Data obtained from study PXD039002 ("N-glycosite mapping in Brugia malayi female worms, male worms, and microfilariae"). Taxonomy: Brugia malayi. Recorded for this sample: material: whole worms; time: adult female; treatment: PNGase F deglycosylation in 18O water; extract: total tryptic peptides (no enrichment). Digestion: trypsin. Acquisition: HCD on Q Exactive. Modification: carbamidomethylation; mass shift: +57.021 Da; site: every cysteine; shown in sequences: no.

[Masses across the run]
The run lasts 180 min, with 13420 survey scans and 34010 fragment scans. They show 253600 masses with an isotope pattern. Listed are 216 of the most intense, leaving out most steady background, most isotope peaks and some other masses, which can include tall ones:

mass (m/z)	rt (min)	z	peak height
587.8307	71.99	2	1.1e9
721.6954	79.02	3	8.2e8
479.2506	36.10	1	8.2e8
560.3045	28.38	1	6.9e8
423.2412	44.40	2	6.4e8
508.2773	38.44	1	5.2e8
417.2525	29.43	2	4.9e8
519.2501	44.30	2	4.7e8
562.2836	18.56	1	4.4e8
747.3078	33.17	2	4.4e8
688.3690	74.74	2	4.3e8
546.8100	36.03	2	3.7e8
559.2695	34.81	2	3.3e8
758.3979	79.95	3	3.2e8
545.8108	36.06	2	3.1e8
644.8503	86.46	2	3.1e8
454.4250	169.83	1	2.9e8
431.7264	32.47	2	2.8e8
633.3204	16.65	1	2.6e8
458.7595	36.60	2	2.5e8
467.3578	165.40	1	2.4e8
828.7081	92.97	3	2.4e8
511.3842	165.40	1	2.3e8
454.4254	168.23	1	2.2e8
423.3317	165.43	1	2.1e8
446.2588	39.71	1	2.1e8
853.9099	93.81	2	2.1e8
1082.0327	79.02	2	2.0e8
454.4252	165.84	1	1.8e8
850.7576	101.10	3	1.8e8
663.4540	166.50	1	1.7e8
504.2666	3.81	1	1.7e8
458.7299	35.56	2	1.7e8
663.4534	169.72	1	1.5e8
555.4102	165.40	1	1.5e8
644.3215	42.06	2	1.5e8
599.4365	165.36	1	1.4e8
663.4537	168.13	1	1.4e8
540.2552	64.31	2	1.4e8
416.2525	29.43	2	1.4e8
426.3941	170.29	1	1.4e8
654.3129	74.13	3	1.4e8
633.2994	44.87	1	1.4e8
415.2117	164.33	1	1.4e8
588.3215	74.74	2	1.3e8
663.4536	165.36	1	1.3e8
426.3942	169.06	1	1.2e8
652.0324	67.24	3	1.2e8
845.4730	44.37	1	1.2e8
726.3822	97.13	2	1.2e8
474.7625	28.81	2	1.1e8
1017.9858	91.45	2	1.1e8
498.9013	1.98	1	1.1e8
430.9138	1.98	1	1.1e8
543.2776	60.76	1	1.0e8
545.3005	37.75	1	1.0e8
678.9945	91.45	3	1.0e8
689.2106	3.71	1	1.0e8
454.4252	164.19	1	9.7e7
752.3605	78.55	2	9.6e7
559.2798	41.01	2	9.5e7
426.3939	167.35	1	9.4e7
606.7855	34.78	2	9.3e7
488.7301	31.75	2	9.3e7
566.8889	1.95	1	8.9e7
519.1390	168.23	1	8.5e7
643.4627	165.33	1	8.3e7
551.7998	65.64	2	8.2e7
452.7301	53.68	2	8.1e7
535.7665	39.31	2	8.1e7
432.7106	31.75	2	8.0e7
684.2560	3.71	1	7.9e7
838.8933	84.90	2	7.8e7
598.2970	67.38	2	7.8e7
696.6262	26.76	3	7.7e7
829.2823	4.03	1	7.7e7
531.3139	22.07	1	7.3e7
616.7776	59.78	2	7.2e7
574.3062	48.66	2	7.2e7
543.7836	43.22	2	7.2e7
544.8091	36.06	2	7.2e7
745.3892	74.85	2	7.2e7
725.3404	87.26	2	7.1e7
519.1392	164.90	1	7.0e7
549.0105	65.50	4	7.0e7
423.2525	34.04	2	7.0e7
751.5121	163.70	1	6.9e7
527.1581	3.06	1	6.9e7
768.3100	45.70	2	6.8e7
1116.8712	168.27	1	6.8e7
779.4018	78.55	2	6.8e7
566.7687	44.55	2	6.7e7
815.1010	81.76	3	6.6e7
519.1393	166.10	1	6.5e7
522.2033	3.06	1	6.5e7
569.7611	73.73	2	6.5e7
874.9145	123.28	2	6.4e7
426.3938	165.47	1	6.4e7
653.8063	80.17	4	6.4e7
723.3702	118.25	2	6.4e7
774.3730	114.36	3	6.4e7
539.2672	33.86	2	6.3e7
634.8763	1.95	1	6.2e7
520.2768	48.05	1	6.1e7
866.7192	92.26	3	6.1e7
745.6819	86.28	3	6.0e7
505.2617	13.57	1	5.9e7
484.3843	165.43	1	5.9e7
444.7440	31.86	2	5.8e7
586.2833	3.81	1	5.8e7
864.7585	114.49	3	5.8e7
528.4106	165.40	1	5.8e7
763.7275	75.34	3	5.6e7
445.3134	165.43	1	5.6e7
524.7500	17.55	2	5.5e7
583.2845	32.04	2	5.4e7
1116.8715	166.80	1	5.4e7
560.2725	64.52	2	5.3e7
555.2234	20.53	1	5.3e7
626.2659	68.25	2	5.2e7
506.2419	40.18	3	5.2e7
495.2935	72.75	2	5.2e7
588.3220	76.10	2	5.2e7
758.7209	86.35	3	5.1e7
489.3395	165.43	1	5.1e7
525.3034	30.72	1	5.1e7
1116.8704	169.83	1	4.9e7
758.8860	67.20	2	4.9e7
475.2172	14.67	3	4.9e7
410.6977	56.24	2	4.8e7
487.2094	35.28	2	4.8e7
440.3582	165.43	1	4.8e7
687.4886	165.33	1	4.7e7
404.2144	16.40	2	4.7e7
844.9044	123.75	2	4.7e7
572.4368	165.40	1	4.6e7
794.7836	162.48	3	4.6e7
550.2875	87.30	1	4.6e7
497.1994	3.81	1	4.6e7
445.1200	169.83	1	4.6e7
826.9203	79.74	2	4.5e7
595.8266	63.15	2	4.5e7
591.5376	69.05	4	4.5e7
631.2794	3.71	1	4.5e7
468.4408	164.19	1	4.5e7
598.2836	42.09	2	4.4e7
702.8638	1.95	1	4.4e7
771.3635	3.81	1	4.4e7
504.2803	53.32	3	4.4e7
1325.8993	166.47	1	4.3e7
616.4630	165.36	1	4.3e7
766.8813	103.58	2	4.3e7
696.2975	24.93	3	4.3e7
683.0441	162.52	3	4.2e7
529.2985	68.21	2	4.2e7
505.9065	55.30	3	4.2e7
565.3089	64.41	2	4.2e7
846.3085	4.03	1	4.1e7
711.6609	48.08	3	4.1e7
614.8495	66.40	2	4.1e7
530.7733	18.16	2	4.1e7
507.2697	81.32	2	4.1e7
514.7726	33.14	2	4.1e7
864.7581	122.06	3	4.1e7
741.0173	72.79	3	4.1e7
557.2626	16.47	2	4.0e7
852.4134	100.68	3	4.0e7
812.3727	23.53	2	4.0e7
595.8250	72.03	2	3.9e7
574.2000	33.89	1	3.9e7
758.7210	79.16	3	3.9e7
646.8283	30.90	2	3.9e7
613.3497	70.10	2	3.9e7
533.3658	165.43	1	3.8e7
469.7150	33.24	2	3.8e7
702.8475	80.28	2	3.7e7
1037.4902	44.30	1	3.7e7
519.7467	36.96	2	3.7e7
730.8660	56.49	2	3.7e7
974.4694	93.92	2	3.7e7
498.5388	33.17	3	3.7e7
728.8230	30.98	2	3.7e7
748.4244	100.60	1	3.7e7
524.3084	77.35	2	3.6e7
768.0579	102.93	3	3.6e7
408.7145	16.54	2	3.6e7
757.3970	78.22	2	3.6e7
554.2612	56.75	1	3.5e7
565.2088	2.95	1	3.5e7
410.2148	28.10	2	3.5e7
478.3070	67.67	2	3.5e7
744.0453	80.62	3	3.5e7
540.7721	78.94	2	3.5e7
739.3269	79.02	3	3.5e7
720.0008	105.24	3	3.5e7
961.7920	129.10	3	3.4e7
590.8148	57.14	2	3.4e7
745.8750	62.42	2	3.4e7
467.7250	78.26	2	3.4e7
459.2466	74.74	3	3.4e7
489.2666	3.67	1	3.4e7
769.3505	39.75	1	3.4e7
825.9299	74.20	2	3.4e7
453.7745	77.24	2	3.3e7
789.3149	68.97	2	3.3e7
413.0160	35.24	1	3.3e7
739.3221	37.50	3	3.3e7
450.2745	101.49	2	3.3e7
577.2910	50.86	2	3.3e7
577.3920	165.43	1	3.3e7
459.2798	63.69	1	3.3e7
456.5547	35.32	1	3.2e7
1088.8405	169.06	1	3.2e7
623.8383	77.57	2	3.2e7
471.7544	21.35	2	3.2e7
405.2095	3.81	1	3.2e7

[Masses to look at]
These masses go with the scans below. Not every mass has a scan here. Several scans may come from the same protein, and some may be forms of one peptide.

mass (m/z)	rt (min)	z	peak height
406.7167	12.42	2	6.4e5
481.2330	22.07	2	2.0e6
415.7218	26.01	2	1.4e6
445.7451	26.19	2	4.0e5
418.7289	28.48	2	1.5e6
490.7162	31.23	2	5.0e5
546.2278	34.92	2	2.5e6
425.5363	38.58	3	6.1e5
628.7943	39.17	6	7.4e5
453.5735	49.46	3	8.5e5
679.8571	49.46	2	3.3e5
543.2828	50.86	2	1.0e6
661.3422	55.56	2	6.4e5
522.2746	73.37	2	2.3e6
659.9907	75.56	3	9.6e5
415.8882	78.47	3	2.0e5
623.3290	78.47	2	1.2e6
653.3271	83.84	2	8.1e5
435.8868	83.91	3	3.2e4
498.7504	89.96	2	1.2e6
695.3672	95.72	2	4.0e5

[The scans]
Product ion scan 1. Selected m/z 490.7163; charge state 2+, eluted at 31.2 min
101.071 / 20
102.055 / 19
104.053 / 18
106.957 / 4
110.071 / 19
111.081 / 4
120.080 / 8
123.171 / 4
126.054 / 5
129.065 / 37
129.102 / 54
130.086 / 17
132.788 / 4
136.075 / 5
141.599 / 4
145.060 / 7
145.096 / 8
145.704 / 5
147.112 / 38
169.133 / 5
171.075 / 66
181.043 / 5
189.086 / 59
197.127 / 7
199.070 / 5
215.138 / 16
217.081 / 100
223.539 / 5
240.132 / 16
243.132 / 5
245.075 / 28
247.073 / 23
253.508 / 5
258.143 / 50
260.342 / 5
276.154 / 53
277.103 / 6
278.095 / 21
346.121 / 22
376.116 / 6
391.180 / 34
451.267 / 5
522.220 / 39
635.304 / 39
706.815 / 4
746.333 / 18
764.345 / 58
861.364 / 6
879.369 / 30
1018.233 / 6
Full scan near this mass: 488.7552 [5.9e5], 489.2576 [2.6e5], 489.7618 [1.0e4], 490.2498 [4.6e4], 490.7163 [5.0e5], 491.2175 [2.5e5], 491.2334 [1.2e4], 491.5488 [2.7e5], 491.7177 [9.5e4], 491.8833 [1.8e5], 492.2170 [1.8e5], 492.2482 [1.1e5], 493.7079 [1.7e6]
Peptide matches: {"TDEIMDEK": 0.99}
From: Collagenase NC10 and Endostatin family protein (Bm8092, A0A4E9FM88)
Annotation: b2+ at 217.081, a2+ at 189.086, y6+ at 764.345, y1-H2O+ at 129.102, y2+ at 276.154, y2-H2O+ at 258.143, y5+ at 635.304, y4+ at 522.220, y1+ at 147.112, y3+ at 391.180, y7+ at 879.369, int DE at 245.075, int MD at 247.073, b3+ at 346.121, immonium E at 102.055, immonium M at 104.053, y6-H2O+ at 746.333, y1-NH3+ at 130.086, int EI-CO at 215.138, int MDE at 376.116, y7-H2O+ at 861.364, int EI at 243.132, b2-H2O+ at 199.070

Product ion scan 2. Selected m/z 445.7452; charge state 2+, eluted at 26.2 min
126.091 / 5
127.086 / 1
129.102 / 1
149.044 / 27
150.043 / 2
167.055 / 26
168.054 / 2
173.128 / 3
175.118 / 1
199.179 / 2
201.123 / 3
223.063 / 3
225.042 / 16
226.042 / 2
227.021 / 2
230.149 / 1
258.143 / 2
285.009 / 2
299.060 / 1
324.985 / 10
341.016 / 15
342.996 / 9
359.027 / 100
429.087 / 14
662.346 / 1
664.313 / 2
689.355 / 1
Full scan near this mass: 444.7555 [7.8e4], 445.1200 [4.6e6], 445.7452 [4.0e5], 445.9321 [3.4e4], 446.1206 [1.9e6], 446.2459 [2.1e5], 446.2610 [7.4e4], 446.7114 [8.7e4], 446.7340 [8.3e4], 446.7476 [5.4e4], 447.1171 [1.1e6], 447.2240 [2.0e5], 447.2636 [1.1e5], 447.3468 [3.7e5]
Peptide matches: {"ILEETTGK": 0.60}
From: BMA-MDT-28 (Bma-mdt-28, A0A0H5SDU5), if the peptide is right
Annotation: y6+ at 664.313, a2+ at 199.179, y1-H2O+ at 129.102

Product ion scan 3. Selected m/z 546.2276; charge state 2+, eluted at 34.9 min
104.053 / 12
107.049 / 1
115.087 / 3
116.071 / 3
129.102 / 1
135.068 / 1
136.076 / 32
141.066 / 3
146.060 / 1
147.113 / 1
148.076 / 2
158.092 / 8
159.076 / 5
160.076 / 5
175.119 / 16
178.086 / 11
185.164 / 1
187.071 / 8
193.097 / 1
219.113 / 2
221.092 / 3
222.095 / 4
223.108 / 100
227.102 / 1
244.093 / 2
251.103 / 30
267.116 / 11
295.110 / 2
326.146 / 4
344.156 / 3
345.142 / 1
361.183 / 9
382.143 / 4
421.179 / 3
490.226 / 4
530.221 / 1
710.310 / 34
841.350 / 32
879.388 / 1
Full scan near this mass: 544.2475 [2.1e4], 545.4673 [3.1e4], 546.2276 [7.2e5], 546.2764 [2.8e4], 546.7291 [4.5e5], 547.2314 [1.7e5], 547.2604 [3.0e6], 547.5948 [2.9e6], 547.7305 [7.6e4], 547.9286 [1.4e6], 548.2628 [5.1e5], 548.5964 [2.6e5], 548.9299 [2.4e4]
Peptide matches: {"SYMYGEGER": 0.99}
From: Endoplasmic reticulum transmembrane protein (Bm6822, A0A0K0JPS3)
Annotation: a2+ at 223.108, y6+ at 710.310, y7+ at 841.350, immonium Y at 136.076, b2+ at 251.103, y1+ at 175.119, immonium M at 104.053, int YM-CO at 267.116, y3+ at 361.183, y1-NH3+ at 158.092, int GE at 187.071, int GE-CO at 159.076, b3+ at 382.143, y4+ at 490.226, y3-NH3+ at 344.156, int YG at 221.092, y7++ at 421.179, int GEG at 244.093, int YM at 295.110, y5-NH3+ at 530.221, int YG-CO at 193.097

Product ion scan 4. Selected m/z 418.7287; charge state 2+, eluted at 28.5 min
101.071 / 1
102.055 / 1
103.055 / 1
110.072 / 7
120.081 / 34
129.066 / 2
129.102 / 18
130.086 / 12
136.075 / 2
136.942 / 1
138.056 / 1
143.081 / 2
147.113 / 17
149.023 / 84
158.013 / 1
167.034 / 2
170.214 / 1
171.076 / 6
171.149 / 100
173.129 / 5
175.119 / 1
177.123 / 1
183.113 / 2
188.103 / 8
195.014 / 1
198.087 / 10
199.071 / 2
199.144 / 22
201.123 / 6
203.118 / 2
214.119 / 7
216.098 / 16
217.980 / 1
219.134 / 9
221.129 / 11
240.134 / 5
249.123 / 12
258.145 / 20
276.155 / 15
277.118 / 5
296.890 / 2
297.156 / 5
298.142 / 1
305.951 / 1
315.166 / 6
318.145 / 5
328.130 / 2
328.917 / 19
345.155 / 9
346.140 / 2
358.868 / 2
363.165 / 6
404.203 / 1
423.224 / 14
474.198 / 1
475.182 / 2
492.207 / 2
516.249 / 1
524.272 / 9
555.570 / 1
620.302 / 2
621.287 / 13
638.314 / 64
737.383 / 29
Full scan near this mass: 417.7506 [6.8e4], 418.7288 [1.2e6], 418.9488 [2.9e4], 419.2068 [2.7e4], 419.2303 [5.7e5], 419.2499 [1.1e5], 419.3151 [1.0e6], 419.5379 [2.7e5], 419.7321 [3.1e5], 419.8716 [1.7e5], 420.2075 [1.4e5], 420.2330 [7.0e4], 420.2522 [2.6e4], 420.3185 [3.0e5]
Peptide matches: {"VVNTFEK": 0.99}
From: Endoplasmic reticulum transmembrane protein (Bm6822, A0A0K0JPS3)
Annotation: a2+ at 171.149, y5+ at 638.314, immonium F at 120.081, y6+ at 737.383, b2+ at 199.144, y2-H2O+ at 258.145, y1-H2O+ at 129.102, y1+ at 147.113, int NT at 216.098, y2+ at 276.155, y3+ at 423.224, y5-NH3+ at 621.287, y1-NH3+ at 130.086, int TF at 249.123, int TF-CO at 221.129, int NT-H2O at 198.087, y4+ at 524.272, int NTF-H2O at 345.155, int NT-CO at 188.103, int VN at 214.119, int VNT at 315.166, int NTF at 363.165, int FE at 277.118, int VNT-H2O at 297.156, int NTFE at 492.207, y5-H2O+ at 620.302, immonium E at 102.055

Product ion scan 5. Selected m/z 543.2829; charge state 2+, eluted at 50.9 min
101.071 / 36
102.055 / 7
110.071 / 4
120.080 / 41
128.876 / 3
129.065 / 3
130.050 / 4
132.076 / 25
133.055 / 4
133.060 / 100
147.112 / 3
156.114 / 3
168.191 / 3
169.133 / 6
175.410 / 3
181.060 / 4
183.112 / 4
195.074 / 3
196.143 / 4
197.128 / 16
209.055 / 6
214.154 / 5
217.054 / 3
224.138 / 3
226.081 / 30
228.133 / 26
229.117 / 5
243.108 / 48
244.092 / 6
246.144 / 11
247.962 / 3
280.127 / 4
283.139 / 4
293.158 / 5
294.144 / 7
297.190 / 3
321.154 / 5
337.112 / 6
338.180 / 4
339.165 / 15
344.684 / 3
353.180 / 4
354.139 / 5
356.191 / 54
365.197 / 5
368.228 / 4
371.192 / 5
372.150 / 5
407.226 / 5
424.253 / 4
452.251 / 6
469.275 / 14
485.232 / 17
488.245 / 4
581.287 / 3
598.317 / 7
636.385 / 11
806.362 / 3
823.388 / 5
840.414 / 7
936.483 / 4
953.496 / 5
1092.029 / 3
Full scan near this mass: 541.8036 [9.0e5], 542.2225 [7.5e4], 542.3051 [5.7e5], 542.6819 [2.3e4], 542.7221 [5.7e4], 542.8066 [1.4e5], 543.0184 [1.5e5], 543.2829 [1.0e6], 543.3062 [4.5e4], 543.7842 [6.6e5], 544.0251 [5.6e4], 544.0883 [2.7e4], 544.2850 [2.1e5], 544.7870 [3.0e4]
Peptide matches: not identified

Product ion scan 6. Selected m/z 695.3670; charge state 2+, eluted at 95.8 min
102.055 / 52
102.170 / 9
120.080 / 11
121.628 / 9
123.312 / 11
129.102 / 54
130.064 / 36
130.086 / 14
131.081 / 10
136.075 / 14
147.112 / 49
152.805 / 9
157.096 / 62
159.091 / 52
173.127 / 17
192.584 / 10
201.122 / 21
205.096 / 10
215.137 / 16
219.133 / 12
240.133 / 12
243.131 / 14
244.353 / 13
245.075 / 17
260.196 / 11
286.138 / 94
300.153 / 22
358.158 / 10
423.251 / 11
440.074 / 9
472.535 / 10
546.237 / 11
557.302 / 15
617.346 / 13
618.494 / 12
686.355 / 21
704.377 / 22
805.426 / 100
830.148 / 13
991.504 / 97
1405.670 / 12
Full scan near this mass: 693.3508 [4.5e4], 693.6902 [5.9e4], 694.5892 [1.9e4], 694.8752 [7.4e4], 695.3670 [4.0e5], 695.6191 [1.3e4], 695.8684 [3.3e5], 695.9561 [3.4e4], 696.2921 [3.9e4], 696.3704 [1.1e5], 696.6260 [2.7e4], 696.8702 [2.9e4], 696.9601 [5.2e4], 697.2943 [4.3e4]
Peptide matches: {"VGELWTSLDELK": 0.99}
From: BMA-MDT-28 (Bma-mdt-28, A0A0H5SDU5)
Annotation: y7+ at 805.426, y8+ at 991.504, b3+ at 286.138, b2+ at 157.096, a2+ at 129.102, immonium W at 159.091, immonium E at 102.055, y1+ at 147.112, y6+ at 704.377, int GEL at 300.153, int SL at 201.122, int DE at 245.075, int SL-CO at 173.127, int EL-CO at 215.137, y1-NH3+ at 130.086, int EL at 243.131, y5+ at 617.346, y2+ at 260.196, int LDE at 358.158

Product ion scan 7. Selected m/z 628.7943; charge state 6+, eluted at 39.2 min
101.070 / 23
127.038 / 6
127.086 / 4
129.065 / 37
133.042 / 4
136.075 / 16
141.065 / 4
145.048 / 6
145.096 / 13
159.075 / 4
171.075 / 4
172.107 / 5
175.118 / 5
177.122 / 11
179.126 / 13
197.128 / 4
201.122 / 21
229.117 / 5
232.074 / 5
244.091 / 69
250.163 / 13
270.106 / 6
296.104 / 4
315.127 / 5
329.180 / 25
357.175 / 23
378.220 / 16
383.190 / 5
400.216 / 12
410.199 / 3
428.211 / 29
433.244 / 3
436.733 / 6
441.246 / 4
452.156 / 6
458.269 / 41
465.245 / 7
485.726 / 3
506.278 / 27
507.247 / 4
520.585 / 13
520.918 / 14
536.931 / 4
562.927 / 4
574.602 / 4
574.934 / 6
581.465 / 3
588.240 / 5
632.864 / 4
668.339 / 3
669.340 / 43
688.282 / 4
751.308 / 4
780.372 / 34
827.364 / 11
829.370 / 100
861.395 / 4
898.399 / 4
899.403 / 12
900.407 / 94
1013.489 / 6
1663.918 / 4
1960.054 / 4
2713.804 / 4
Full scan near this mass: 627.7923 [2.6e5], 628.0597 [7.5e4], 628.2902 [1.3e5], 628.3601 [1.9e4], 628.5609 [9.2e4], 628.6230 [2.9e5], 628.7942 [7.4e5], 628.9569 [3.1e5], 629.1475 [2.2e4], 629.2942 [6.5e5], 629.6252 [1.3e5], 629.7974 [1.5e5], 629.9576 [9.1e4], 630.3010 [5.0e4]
Peptide matches: no confident match

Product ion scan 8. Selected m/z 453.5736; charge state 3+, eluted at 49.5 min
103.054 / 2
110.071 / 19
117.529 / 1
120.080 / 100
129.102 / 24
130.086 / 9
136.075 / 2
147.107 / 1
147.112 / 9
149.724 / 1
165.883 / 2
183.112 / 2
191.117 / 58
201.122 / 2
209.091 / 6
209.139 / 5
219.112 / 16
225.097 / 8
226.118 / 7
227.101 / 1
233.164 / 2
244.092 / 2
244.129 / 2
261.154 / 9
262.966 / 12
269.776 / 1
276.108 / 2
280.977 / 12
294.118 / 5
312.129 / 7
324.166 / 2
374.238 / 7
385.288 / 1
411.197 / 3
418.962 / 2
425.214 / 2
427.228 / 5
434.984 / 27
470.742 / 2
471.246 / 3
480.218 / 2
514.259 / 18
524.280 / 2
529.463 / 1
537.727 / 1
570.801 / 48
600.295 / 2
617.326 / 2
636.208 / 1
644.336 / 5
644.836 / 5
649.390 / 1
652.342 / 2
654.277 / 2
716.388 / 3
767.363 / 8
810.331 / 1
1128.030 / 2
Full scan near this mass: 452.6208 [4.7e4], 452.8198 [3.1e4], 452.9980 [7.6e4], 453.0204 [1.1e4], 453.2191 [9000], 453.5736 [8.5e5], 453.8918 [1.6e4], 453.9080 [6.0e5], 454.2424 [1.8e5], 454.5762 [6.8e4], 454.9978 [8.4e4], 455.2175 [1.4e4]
Peptide matches: {"AFLSSHVQDLNK": 0.99}
From: Collagenase NC10 and Endostatin family protein (Bm8092, A0A4E9FM88)
Annotation: immonium F at 120.080, a2+ at 191.117, y10++ at 570.801, y1-H2O+ at 129.102, immonium H at 110.071, y9++ at 514.259, b2+ at 219.112, y2+ at 261.154, y1-NH3+ at 130.086, y1+ at 147.112, int SH at 225.097, int SSH at 312.129, y3+ at 374.238, int SSH-H2O at 294.118, y11++ isotope at 644.836, y11++ at 644.336, y7++ at 427.228, int SSHV at 411.197, y6+ at 716.388, int SHV at 324.166, y5+ at 617.326, int LSSH at 425.214, int LS-H2O at 183.112, y8++ at 470.742, int HVQD at 480.218, y2-NH3+ at 244.129, int LS at 201.122, y5-NH3+ at 600.295, int QD at 244.092

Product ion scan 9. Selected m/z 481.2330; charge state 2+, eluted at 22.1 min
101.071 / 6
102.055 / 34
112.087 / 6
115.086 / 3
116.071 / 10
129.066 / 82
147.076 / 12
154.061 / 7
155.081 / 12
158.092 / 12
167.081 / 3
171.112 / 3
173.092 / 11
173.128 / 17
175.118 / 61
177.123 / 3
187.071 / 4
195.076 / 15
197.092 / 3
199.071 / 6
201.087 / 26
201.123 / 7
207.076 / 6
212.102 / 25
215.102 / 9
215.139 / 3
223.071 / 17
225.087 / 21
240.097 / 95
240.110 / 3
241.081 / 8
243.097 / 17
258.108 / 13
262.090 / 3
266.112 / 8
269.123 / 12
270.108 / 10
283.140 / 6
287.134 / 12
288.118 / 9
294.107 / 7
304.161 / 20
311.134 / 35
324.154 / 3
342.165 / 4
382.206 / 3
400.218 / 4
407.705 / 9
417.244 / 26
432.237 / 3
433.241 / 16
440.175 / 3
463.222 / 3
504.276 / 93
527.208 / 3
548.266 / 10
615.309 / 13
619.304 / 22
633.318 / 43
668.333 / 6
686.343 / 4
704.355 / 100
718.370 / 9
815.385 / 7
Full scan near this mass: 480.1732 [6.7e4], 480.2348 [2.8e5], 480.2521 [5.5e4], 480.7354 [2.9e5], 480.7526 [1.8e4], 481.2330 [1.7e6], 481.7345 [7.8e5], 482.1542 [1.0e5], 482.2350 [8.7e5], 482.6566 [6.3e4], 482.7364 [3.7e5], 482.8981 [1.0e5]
Peptide matches: {"EQAESLER": 0.99}
From: Endoplasmic reticulum transmembrane protein (Bm6822, A0A0K0JPS3)
Annotation: y6+ at 704.355, b2-H2O+ at 240.097, y4+ at 504.276, y1+ at 175.118, y5+ at 633.318, b3-H2O+ at 311.134, a1+ at 102.055, int AE at 201.087, y3+ at 417.244, y2+ at 304.161, int SL-CO at 173.128, y5-H2O+ at 615.309, b2+ at 258.108, y1-NH3+ at 158.092, y2-NH3+ at 287.134, int AE-CO at 173.092, int AES-H2O at 270.108, y7-H2O++ at 407.705, int AES at 288.118, b2-NH3+ at 241.081, y7-NH3+ at 815.385, int SL at 201.123, immonium Q at 101.071, immonium R-NH3 at 112.087, y6-H2O+ at 686.343, y3-NH3+ at 400.218, b4-H2O+ at 440.175, b5-H2O+ at 527.208

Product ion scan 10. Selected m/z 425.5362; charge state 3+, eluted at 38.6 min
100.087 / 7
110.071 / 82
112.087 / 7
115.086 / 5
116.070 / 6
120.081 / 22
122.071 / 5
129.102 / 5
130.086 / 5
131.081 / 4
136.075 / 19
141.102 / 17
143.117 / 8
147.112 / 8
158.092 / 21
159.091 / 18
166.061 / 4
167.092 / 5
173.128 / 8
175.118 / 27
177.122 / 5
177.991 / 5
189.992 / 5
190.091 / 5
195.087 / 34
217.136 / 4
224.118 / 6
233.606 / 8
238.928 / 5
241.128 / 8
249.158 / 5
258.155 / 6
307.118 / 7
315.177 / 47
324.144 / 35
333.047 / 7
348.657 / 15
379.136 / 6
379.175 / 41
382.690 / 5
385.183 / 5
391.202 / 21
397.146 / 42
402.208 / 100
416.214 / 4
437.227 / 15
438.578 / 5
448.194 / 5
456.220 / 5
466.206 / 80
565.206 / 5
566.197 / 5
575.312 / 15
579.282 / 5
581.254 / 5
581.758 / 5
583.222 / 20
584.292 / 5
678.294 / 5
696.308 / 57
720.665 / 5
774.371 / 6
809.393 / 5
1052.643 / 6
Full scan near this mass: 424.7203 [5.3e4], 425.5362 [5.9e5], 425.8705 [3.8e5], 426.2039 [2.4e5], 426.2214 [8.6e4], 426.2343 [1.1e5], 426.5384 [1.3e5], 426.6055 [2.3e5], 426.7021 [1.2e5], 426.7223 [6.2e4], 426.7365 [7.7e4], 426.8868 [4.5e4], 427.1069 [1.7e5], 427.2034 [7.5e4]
Peptide matches: {"IWHGSDLSGM(+15.99)R": 0.99}
From: Collagenase NC10 and Endostatin family protein (Bm8092, A0A4E9FM88)
Annotation: y4-CH4SO+ at 402.208, immonium H at 110.071, y4+ at 466.206, b6+ at 696.308, y3-CH4SO+ at 315.177, int HGSD at 397.146, y3+ at 379.175, int WH at 324.144, int HG at 195.087, y1+ at 175.118, y1-NH3+ at 158.092, immonium W at 159.091, b3+ at 437.227, b6++ at 348.657, y4++ at 233.606, immonium R-NH3 at 112.087, y8-CH4SO+ at 774.371, y2-CH4SO+ at 258.155, b7+ at 809.393, b6-H2O+ at 678.294, y4-H2O+ at 448.194, int HG-CO at 167.092, y5+ at 579.282, y10++ isotope at 581.758, y3++ at 190.091, y10++ at 581.254

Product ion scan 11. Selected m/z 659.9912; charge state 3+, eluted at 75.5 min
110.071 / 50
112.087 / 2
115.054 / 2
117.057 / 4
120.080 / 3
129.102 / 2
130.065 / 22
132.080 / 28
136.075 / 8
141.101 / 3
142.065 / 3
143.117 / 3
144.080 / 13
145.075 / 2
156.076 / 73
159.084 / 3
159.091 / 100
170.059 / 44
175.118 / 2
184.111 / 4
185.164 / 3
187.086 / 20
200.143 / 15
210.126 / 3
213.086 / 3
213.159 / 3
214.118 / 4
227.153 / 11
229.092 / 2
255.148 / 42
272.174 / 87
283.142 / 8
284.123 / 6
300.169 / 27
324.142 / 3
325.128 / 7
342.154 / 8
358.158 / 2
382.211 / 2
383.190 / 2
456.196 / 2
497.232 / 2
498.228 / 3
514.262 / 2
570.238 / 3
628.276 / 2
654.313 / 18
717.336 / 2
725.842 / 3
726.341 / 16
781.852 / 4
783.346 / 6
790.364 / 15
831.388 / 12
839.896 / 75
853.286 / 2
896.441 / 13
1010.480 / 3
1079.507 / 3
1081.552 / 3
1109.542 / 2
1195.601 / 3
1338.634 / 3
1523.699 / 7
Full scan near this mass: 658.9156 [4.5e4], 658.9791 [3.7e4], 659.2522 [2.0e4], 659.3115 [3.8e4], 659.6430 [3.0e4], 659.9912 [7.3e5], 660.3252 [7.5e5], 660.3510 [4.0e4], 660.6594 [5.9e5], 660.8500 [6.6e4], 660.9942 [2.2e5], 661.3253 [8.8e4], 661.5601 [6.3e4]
Peptide matches: {"WIVEERPDAVNVNNWH": 0.99}
From: Bm1892 (bma-ahsa-1, A0A0H5SAB9)
Annotation: immonium W at 159.091, a2+ at 272.174, y14++ at 839.896, y1+ at 156.076, immonium H at 110.071, b2+ at 300.169, prec-NH3+++ at 654.313, y13++ at 790.364, y15++ at 896.441, y14-NH3++ at 831.388, y2+ at 342.154, int PDA at 284.123, y6+ at 783.346, int VN at 214.118, y13-NH3++ at 781.852, int IV-CO at 185.164, int ERPD at 498.228, y12++ at 725.842, int IV at 213.159, y2-H2O+ at 324.142, b9-NH3+ at 1079.507, y4+ at 570.238, int PD at 213.086, b10+ at 1195.601, int PDAVN at 497.232, y3+ at 456.196, int VEER at 514.262, int PDAV at 383.190, int NN at 229.092, y12-NH3++ at 717.336, int VEE at 358.158, immonium R-NH3 at 112.087

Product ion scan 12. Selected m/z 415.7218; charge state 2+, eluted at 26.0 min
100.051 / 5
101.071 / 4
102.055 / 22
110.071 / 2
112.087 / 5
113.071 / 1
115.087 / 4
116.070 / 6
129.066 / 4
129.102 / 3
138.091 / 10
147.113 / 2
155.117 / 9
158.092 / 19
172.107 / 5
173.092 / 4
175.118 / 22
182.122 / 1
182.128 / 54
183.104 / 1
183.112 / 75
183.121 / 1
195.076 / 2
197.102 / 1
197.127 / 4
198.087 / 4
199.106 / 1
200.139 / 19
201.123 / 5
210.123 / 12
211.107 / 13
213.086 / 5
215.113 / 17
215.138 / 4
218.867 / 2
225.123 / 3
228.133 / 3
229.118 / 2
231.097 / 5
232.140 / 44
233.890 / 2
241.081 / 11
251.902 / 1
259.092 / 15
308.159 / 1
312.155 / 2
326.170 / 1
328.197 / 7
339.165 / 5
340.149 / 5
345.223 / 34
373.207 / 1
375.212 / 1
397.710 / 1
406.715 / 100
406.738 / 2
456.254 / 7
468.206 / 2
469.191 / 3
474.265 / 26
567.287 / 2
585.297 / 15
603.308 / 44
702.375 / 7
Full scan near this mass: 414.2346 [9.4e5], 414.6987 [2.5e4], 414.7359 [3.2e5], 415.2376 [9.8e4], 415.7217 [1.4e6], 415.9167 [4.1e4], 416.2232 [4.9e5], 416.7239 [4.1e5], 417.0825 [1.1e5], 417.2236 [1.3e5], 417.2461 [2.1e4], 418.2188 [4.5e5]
Peptide matches: {"QVEELGR": 0.99}
From: Endoplasmic reticulum transmembrane protein (Bm6822, A0A0K0JPS3)
Annotation: prec-H2O++ at 406.715, y2+ at 232.140, y5+ at 603.308, y3+ at 345.223, y4+ at 474.265, immonium E at 102.055, y1+ at 175.118, a2+ at 200.139, y1-NH3+ at 158.092, y2-NH3+ at 215.113, int EE at 259.092, y5-H2O+ at 585.297, b2-NH3+ at 211.107, b2-H2O+ at 210.123, int EE-H2O at 241.081, y6+ at 702.375, y4-H2O+ at 456.254, y3-NH3+ at 328.197, b3-NH3+ at 340.149, int VE-CO at 201.123, b3-H2O+ at 339.165, int EE-CO at 231.097, immonium R-NH3 at 112.087, a1+ at 101.071, b4-NH3+ at 469.191, b2+ at 228.133, b4-H2O+ at 468.206, int VE at 229.118

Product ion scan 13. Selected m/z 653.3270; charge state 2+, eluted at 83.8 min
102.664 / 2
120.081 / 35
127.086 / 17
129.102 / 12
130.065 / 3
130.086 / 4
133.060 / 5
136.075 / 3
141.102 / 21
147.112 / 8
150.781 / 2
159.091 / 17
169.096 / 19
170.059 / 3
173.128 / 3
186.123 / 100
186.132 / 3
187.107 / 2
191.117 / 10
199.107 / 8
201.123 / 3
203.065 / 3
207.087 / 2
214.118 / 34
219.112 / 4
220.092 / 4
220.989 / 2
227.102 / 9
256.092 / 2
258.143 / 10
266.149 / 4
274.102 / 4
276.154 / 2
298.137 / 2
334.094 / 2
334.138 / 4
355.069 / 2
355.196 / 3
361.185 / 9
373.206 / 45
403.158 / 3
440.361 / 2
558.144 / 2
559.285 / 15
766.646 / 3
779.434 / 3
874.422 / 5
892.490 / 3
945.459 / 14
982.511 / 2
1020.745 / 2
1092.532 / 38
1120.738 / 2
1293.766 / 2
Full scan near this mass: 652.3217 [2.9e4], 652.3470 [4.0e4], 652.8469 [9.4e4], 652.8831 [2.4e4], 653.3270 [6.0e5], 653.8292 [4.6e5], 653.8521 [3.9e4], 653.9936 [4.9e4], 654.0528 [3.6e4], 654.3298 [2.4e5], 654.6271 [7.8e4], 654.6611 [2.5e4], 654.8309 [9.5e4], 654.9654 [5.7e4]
Peptide matches: {"NVFADSIWPEK": 0.99}
From: Collagenase NC10 and Endostatin family protein (Bm8092, A0A4E9FM88)
Annotation: a2+ at 186.123, y3+ at 373.206, y9+ at 1092.532, immonium F at 120.081, b2+ at 214.118, immonium W at 159.091, y4+ at 559.285, y8+ at 945.459, y1-H2O+ at 129.102, y2-H2O+ at 258.143, int FA-CO at 191.117, b3+ at 361.185, int PE at 227.102, y1+ at 147.112, int PE-CO at 199.107, y7+ at 874.422, int FAD at 334.138, int FA at 219.112, y1-NH3+ at 130.086, int ADS at 274.102, y3-H2O+ at 355.196, int SI-CO at 173.128, int DS at 203.065, int SI at 201.123, y2+ at 276.154, int ADS-H2O at 256.092

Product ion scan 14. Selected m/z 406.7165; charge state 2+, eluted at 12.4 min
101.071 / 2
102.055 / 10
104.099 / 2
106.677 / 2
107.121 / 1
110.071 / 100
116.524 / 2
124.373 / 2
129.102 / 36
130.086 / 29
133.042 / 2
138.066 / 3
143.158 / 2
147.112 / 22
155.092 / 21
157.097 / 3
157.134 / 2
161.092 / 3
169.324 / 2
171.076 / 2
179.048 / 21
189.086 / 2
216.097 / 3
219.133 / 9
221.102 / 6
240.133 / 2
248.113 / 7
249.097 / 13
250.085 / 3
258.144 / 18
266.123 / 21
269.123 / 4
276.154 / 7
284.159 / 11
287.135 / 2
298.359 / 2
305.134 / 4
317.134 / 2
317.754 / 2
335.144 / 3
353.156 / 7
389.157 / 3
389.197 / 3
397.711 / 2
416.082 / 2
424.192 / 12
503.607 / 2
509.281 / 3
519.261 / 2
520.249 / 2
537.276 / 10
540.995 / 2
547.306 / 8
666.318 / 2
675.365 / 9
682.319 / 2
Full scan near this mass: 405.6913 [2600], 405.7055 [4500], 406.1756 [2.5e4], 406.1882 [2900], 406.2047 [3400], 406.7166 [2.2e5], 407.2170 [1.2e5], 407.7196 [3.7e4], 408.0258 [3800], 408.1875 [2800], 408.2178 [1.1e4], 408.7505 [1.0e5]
Peptide matches: {"HQSAIEK": 0.99}
From: Receptor expression-enhancing protein (Bma-yop-1, A0A0I9N7K9)
Annotation: immonium H at 110.071, y1-H2O+ at 129.102, y1-NH3+ at 130.086, y1+ at 147.112, b2+ at 266.123, y2-H2O+ at 258.144, b2-NH3+ at 249.097, b4+ at 424.192, immonium E at 102.055, b5+ at 537.276, y6+ at 675.365, y5+ at 547.306, b3+ at 353.156, y2+ at 276.154, b2-H2O+ at 248.113, int QSA-H2O at 269.123, b3-H2O+ at 335.144, a5+ at 509.281, int QS at 216.097, b6+ at 666.318, prec-H2O++ at 397.711, b5-NH3+ at 520.249, b5-H2O+ at 519.261, int QSA at 287.135, immonium Q at 101.071

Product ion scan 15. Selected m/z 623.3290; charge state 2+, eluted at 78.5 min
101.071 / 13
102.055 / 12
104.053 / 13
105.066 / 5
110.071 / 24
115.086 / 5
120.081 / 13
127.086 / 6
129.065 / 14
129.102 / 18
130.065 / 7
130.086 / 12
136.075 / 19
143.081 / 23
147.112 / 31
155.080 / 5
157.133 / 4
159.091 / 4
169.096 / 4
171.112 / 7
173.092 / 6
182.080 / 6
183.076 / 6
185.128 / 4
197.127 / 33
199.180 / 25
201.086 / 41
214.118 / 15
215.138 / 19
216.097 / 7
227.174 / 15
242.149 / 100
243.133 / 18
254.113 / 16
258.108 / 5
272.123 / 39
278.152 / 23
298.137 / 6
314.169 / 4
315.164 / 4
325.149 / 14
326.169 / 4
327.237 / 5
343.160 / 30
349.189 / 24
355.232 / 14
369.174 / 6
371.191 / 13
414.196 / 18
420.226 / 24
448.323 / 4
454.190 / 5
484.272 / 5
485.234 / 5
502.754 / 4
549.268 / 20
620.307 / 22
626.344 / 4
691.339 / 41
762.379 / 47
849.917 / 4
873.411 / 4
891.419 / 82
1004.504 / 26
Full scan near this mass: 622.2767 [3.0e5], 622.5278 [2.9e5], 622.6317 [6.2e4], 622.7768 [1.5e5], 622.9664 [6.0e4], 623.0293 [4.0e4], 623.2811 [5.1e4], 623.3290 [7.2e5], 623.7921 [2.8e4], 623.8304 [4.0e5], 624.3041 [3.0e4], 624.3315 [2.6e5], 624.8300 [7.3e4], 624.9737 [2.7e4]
Peptide matches: {"GALLEAAAEAAMK": 0.99}
From: Endoplasmic reticulum transmembrane protein (Bm6822, A0A0K0JPS3)
Annotation: b3+ at 242.149, y9+ at 891.419, y8+ at 762.379, int EA at 201.086, y7+ at 691.339, int EAA at 272.123, y1+ at 147.112, int EAAA at 343.160, y10+ at 1004.504, int LL-CO at 199.180, y3+ at 349.189, y4+ at 420.226, int AA at 143.081, y2+ at 278.152, y6+ at 620.307, y5+ at 549.268, int LE-CO at 215.138, y1-H2O+ at 129.102, int LE at 243.133, int EAA-H2O at 254.113, int AAA at 214.118, int LL at 227.174, b4+ at 355.232, b2+ at 129.065, immonium M at 104.053, a2+ at 101.071, immonium E at 102.055, y1-NH3+ at 130.086, int EA-H2O at 183.076, int EA-CO at 173.092, int AA-CO at 115.086, b5+ at 484.272, a4+ at 327.237, int AL at 185.128, y9-H2O+ at 873.411, int AL-CO at 157.133, int LEA at 314.169, b7+ at 626.344, y10++ at 502.754

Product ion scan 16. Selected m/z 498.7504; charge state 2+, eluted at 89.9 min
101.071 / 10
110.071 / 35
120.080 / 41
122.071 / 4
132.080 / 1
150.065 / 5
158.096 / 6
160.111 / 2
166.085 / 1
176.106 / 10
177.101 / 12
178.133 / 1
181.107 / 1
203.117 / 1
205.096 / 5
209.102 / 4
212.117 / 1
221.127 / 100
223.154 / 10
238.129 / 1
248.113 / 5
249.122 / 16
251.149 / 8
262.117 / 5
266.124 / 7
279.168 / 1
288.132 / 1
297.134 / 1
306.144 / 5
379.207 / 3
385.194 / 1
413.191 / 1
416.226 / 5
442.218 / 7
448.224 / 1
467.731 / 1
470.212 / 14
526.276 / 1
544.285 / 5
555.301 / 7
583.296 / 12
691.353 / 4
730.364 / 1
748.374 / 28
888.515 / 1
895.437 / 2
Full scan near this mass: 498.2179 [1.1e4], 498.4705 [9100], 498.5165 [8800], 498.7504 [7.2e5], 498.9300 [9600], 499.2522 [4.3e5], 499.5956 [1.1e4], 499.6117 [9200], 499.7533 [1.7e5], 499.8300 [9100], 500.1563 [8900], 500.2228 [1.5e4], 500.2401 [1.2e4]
Peptide matches: {"TFGFGAHIF": 0.99}
From: Bm1892 (bma-ahsa-1, A0A0H5SAB9)
Annotation: a2+ at 221.127, immonium F at 120.080, immonium H at 110.071, y7+ at 748.374, b2+ at 249.122, int FG-CO at 177.101, int HI-CO at 223.154, int HI at 251.149, int GAH at 266.124, y5+ at 544.285, b3+ at 306.144, int GFG at 262.117, int FG at 205.096, y3+ at 416.226, int AH at 209.102, y6+ at 691.353, int GAHI at 379.207, y8+ at 895.437, y2+ at 279.168, int FGAH at 413.191, int AH-CO at 181.107, y1+ at 166.085, b3-H2O+ at 288.132, y8++ at 448.224

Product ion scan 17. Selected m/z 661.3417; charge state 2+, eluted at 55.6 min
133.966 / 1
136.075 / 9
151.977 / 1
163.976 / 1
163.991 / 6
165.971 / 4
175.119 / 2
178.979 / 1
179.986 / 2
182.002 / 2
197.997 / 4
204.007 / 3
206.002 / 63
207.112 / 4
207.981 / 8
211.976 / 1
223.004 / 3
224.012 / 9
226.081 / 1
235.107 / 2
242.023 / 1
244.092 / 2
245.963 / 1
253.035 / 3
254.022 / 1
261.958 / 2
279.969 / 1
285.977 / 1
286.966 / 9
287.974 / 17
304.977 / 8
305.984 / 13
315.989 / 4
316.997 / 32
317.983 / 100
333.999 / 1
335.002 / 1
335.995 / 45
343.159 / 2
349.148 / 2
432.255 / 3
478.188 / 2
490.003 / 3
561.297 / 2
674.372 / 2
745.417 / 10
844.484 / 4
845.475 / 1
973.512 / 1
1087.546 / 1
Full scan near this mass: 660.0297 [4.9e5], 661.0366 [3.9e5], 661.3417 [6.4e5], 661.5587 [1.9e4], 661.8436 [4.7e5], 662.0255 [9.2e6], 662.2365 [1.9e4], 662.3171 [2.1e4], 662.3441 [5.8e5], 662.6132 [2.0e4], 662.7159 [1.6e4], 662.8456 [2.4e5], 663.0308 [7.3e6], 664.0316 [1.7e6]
Peptide matches: {"YANEVAIEGSIR": 0.90}
From: Endoplasmic reticulum transmembrane protein (Bm6822, A0A0K0JPS3)
Annotation: y7+ at 745.417, immonium Y at 136.075, a2+ at 207.112, y8+ at 844.484, y4+ at 432.255, y5+ at 561.297, b2+ at 235.107, y1+ at 175.119, b4+ at 478.188, b3+ at 349.148

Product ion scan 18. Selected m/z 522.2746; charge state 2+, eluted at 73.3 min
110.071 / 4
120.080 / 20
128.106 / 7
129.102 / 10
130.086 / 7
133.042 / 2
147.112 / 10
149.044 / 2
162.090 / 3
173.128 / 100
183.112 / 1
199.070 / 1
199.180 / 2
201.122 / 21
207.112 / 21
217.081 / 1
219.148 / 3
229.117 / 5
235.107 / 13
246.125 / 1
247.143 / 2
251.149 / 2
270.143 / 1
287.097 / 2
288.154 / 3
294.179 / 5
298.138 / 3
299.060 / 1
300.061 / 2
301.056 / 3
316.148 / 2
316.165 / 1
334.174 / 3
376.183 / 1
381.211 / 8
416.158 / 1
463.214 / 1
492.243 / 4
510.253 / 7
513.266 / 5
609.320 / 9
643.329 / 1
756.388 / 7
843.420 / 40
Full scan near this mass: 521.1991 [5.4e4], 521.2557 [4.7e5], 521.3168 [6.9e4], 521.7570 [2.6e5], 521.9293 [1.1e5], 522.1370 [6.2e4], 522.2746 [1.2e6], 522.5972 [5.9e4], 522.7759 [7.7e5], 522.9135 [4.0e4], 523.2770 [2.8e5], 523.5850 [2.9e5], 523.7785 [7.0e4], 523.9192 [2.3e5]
Peptide matches: {"SLSFVESFK": 0.99}
From: Bm1892 (bma-ahsa-1, A0A0H5SAB9)
Annotation: a2+ at 173.128, y7+ at 843.420, int SF-CO at 207.112, b2+ at 201.122, immonium F at 120.080, int SF at 235.107, y1+ at 147.112, y1-H2O+ at 129.102, y5+ at 609.320, y3+ at 381.211, y6+ at 756.388, y1-NH3+ at 130.086, y4+ at 510.253, y2+ at 294.179, prec-H2O++ at 513.266, int VE at 229.117, y4-H2O+ at 492.243, int VES-H2O at 298.138, int FV-CO at 219.148, int SFV at 334.174, b3+ at 288.154, int FV at 247.143, int VES at 316.148, int FVE at 376.183, int ES at 217.081, int SFV-H2O at 316.165, int SFVE at 463.214, int ES-H2O at 199.070, b3-H2O+ at 270.143, b2-H2O+ at 183.112

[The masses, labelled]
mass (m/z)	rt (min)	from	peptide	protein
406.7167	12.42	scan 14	HQSAIEK	Bma-yop-1
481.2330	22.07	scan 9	EQAESLER	Endoplasmic reticulum transmembrane protein (A0A0K0JPS3)
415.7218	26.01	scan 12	QVEELGR	Endoplasmic reticulum transmembrane protein (A0A0K0JPS3)
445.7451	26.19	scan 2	ILEETTGK (uncertain)	Bma-mdt-28, if the peptide is right
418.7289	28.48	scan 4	VVNTFEK	Endoplasmic reticulum transmembrane protein (A0A0K0JPS3)
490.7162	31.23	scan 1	TDEIMDEK	Collagenase NC10 and Endostatin family protein (A0A4E9FM88)
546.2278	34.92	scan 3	SYMYGEGER	Endoplasmic reticulum transmembrane protein (A0A0K0JPS3)
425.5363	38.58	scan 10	IWHGSDLSGM(+15.99)R	Collagenase NC10 and Endostatin family protein (A0A4E9FM88)
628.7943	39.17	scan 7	unknown	-
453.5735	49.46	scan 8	AFLSSHVQDLNK	Collagenase NC10 and Endostatin family protein (A0A4E9FM88)
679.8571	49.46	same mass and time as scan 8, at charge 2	AFLSSHVQDLNK	Collagenase NC10 and Endostatin family protein (A0A4E9FM88)
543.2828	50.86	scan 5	unknown	-
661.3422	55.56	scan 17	YANEVAIEGSIR	Endoplasmic reticulum transmembrane protein (A0A0K0JPS3)
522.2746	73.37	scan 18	SLSFVESFK	bma-ahsa-1
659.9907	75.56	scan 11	WIVEERPDAVNVNNWH	bma-ahsa-1
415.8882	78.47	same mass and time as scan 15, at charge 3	GALLEAAAEAAMK	Endoplasmic reticulum transmembrane protein (A0A0K0JPS3)
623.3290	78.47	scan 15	GALLEAAAEAAMK	Endoplasmic reticulum transmembrane protein (A0A0K0JPS3)
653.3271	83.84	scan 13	NVFADSIWPEK	Collagenase NC10 and Endostatin family protein (A0A4E9FM88)
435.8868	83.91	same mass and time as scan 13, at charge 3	NVFADSIWPEK	Collagenase NC10 and Endostatin family protein (A0A4E9FM88)
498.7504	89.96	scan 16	TFGFGAHIF	bma-ahsa-1
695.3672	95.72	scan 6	VGELWTSLDELK	Bma-mdt-28

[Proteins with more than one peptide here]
- Scans 1, 8, 10 and 13: 4 peptides of Collagenase NC10 and Endostatin family protein (Bm8092, A0A4E9FM88). These scans cover residues 396-403, 1050-1061, 1105-1115 and 1117-1127 of its 1195 residues.
- Scans 3, 4, 9, 12, 15 and 17: 6 peptides of Endoplasmic reticulum transmembrane protein (Bm6822, A0A0K0JPS3). These scans cover residues 58-64, 91-102, 145-157, 168-176, 183-189 and 203-210 of its 232 residues.
- Scans 11, 16 and 18: 3 peptides of Bm1892 (bma-ahsa-1, A0A0H5SAB9). These scans cover residues 11-26, 218-226 and 340-348 of its 348 residues.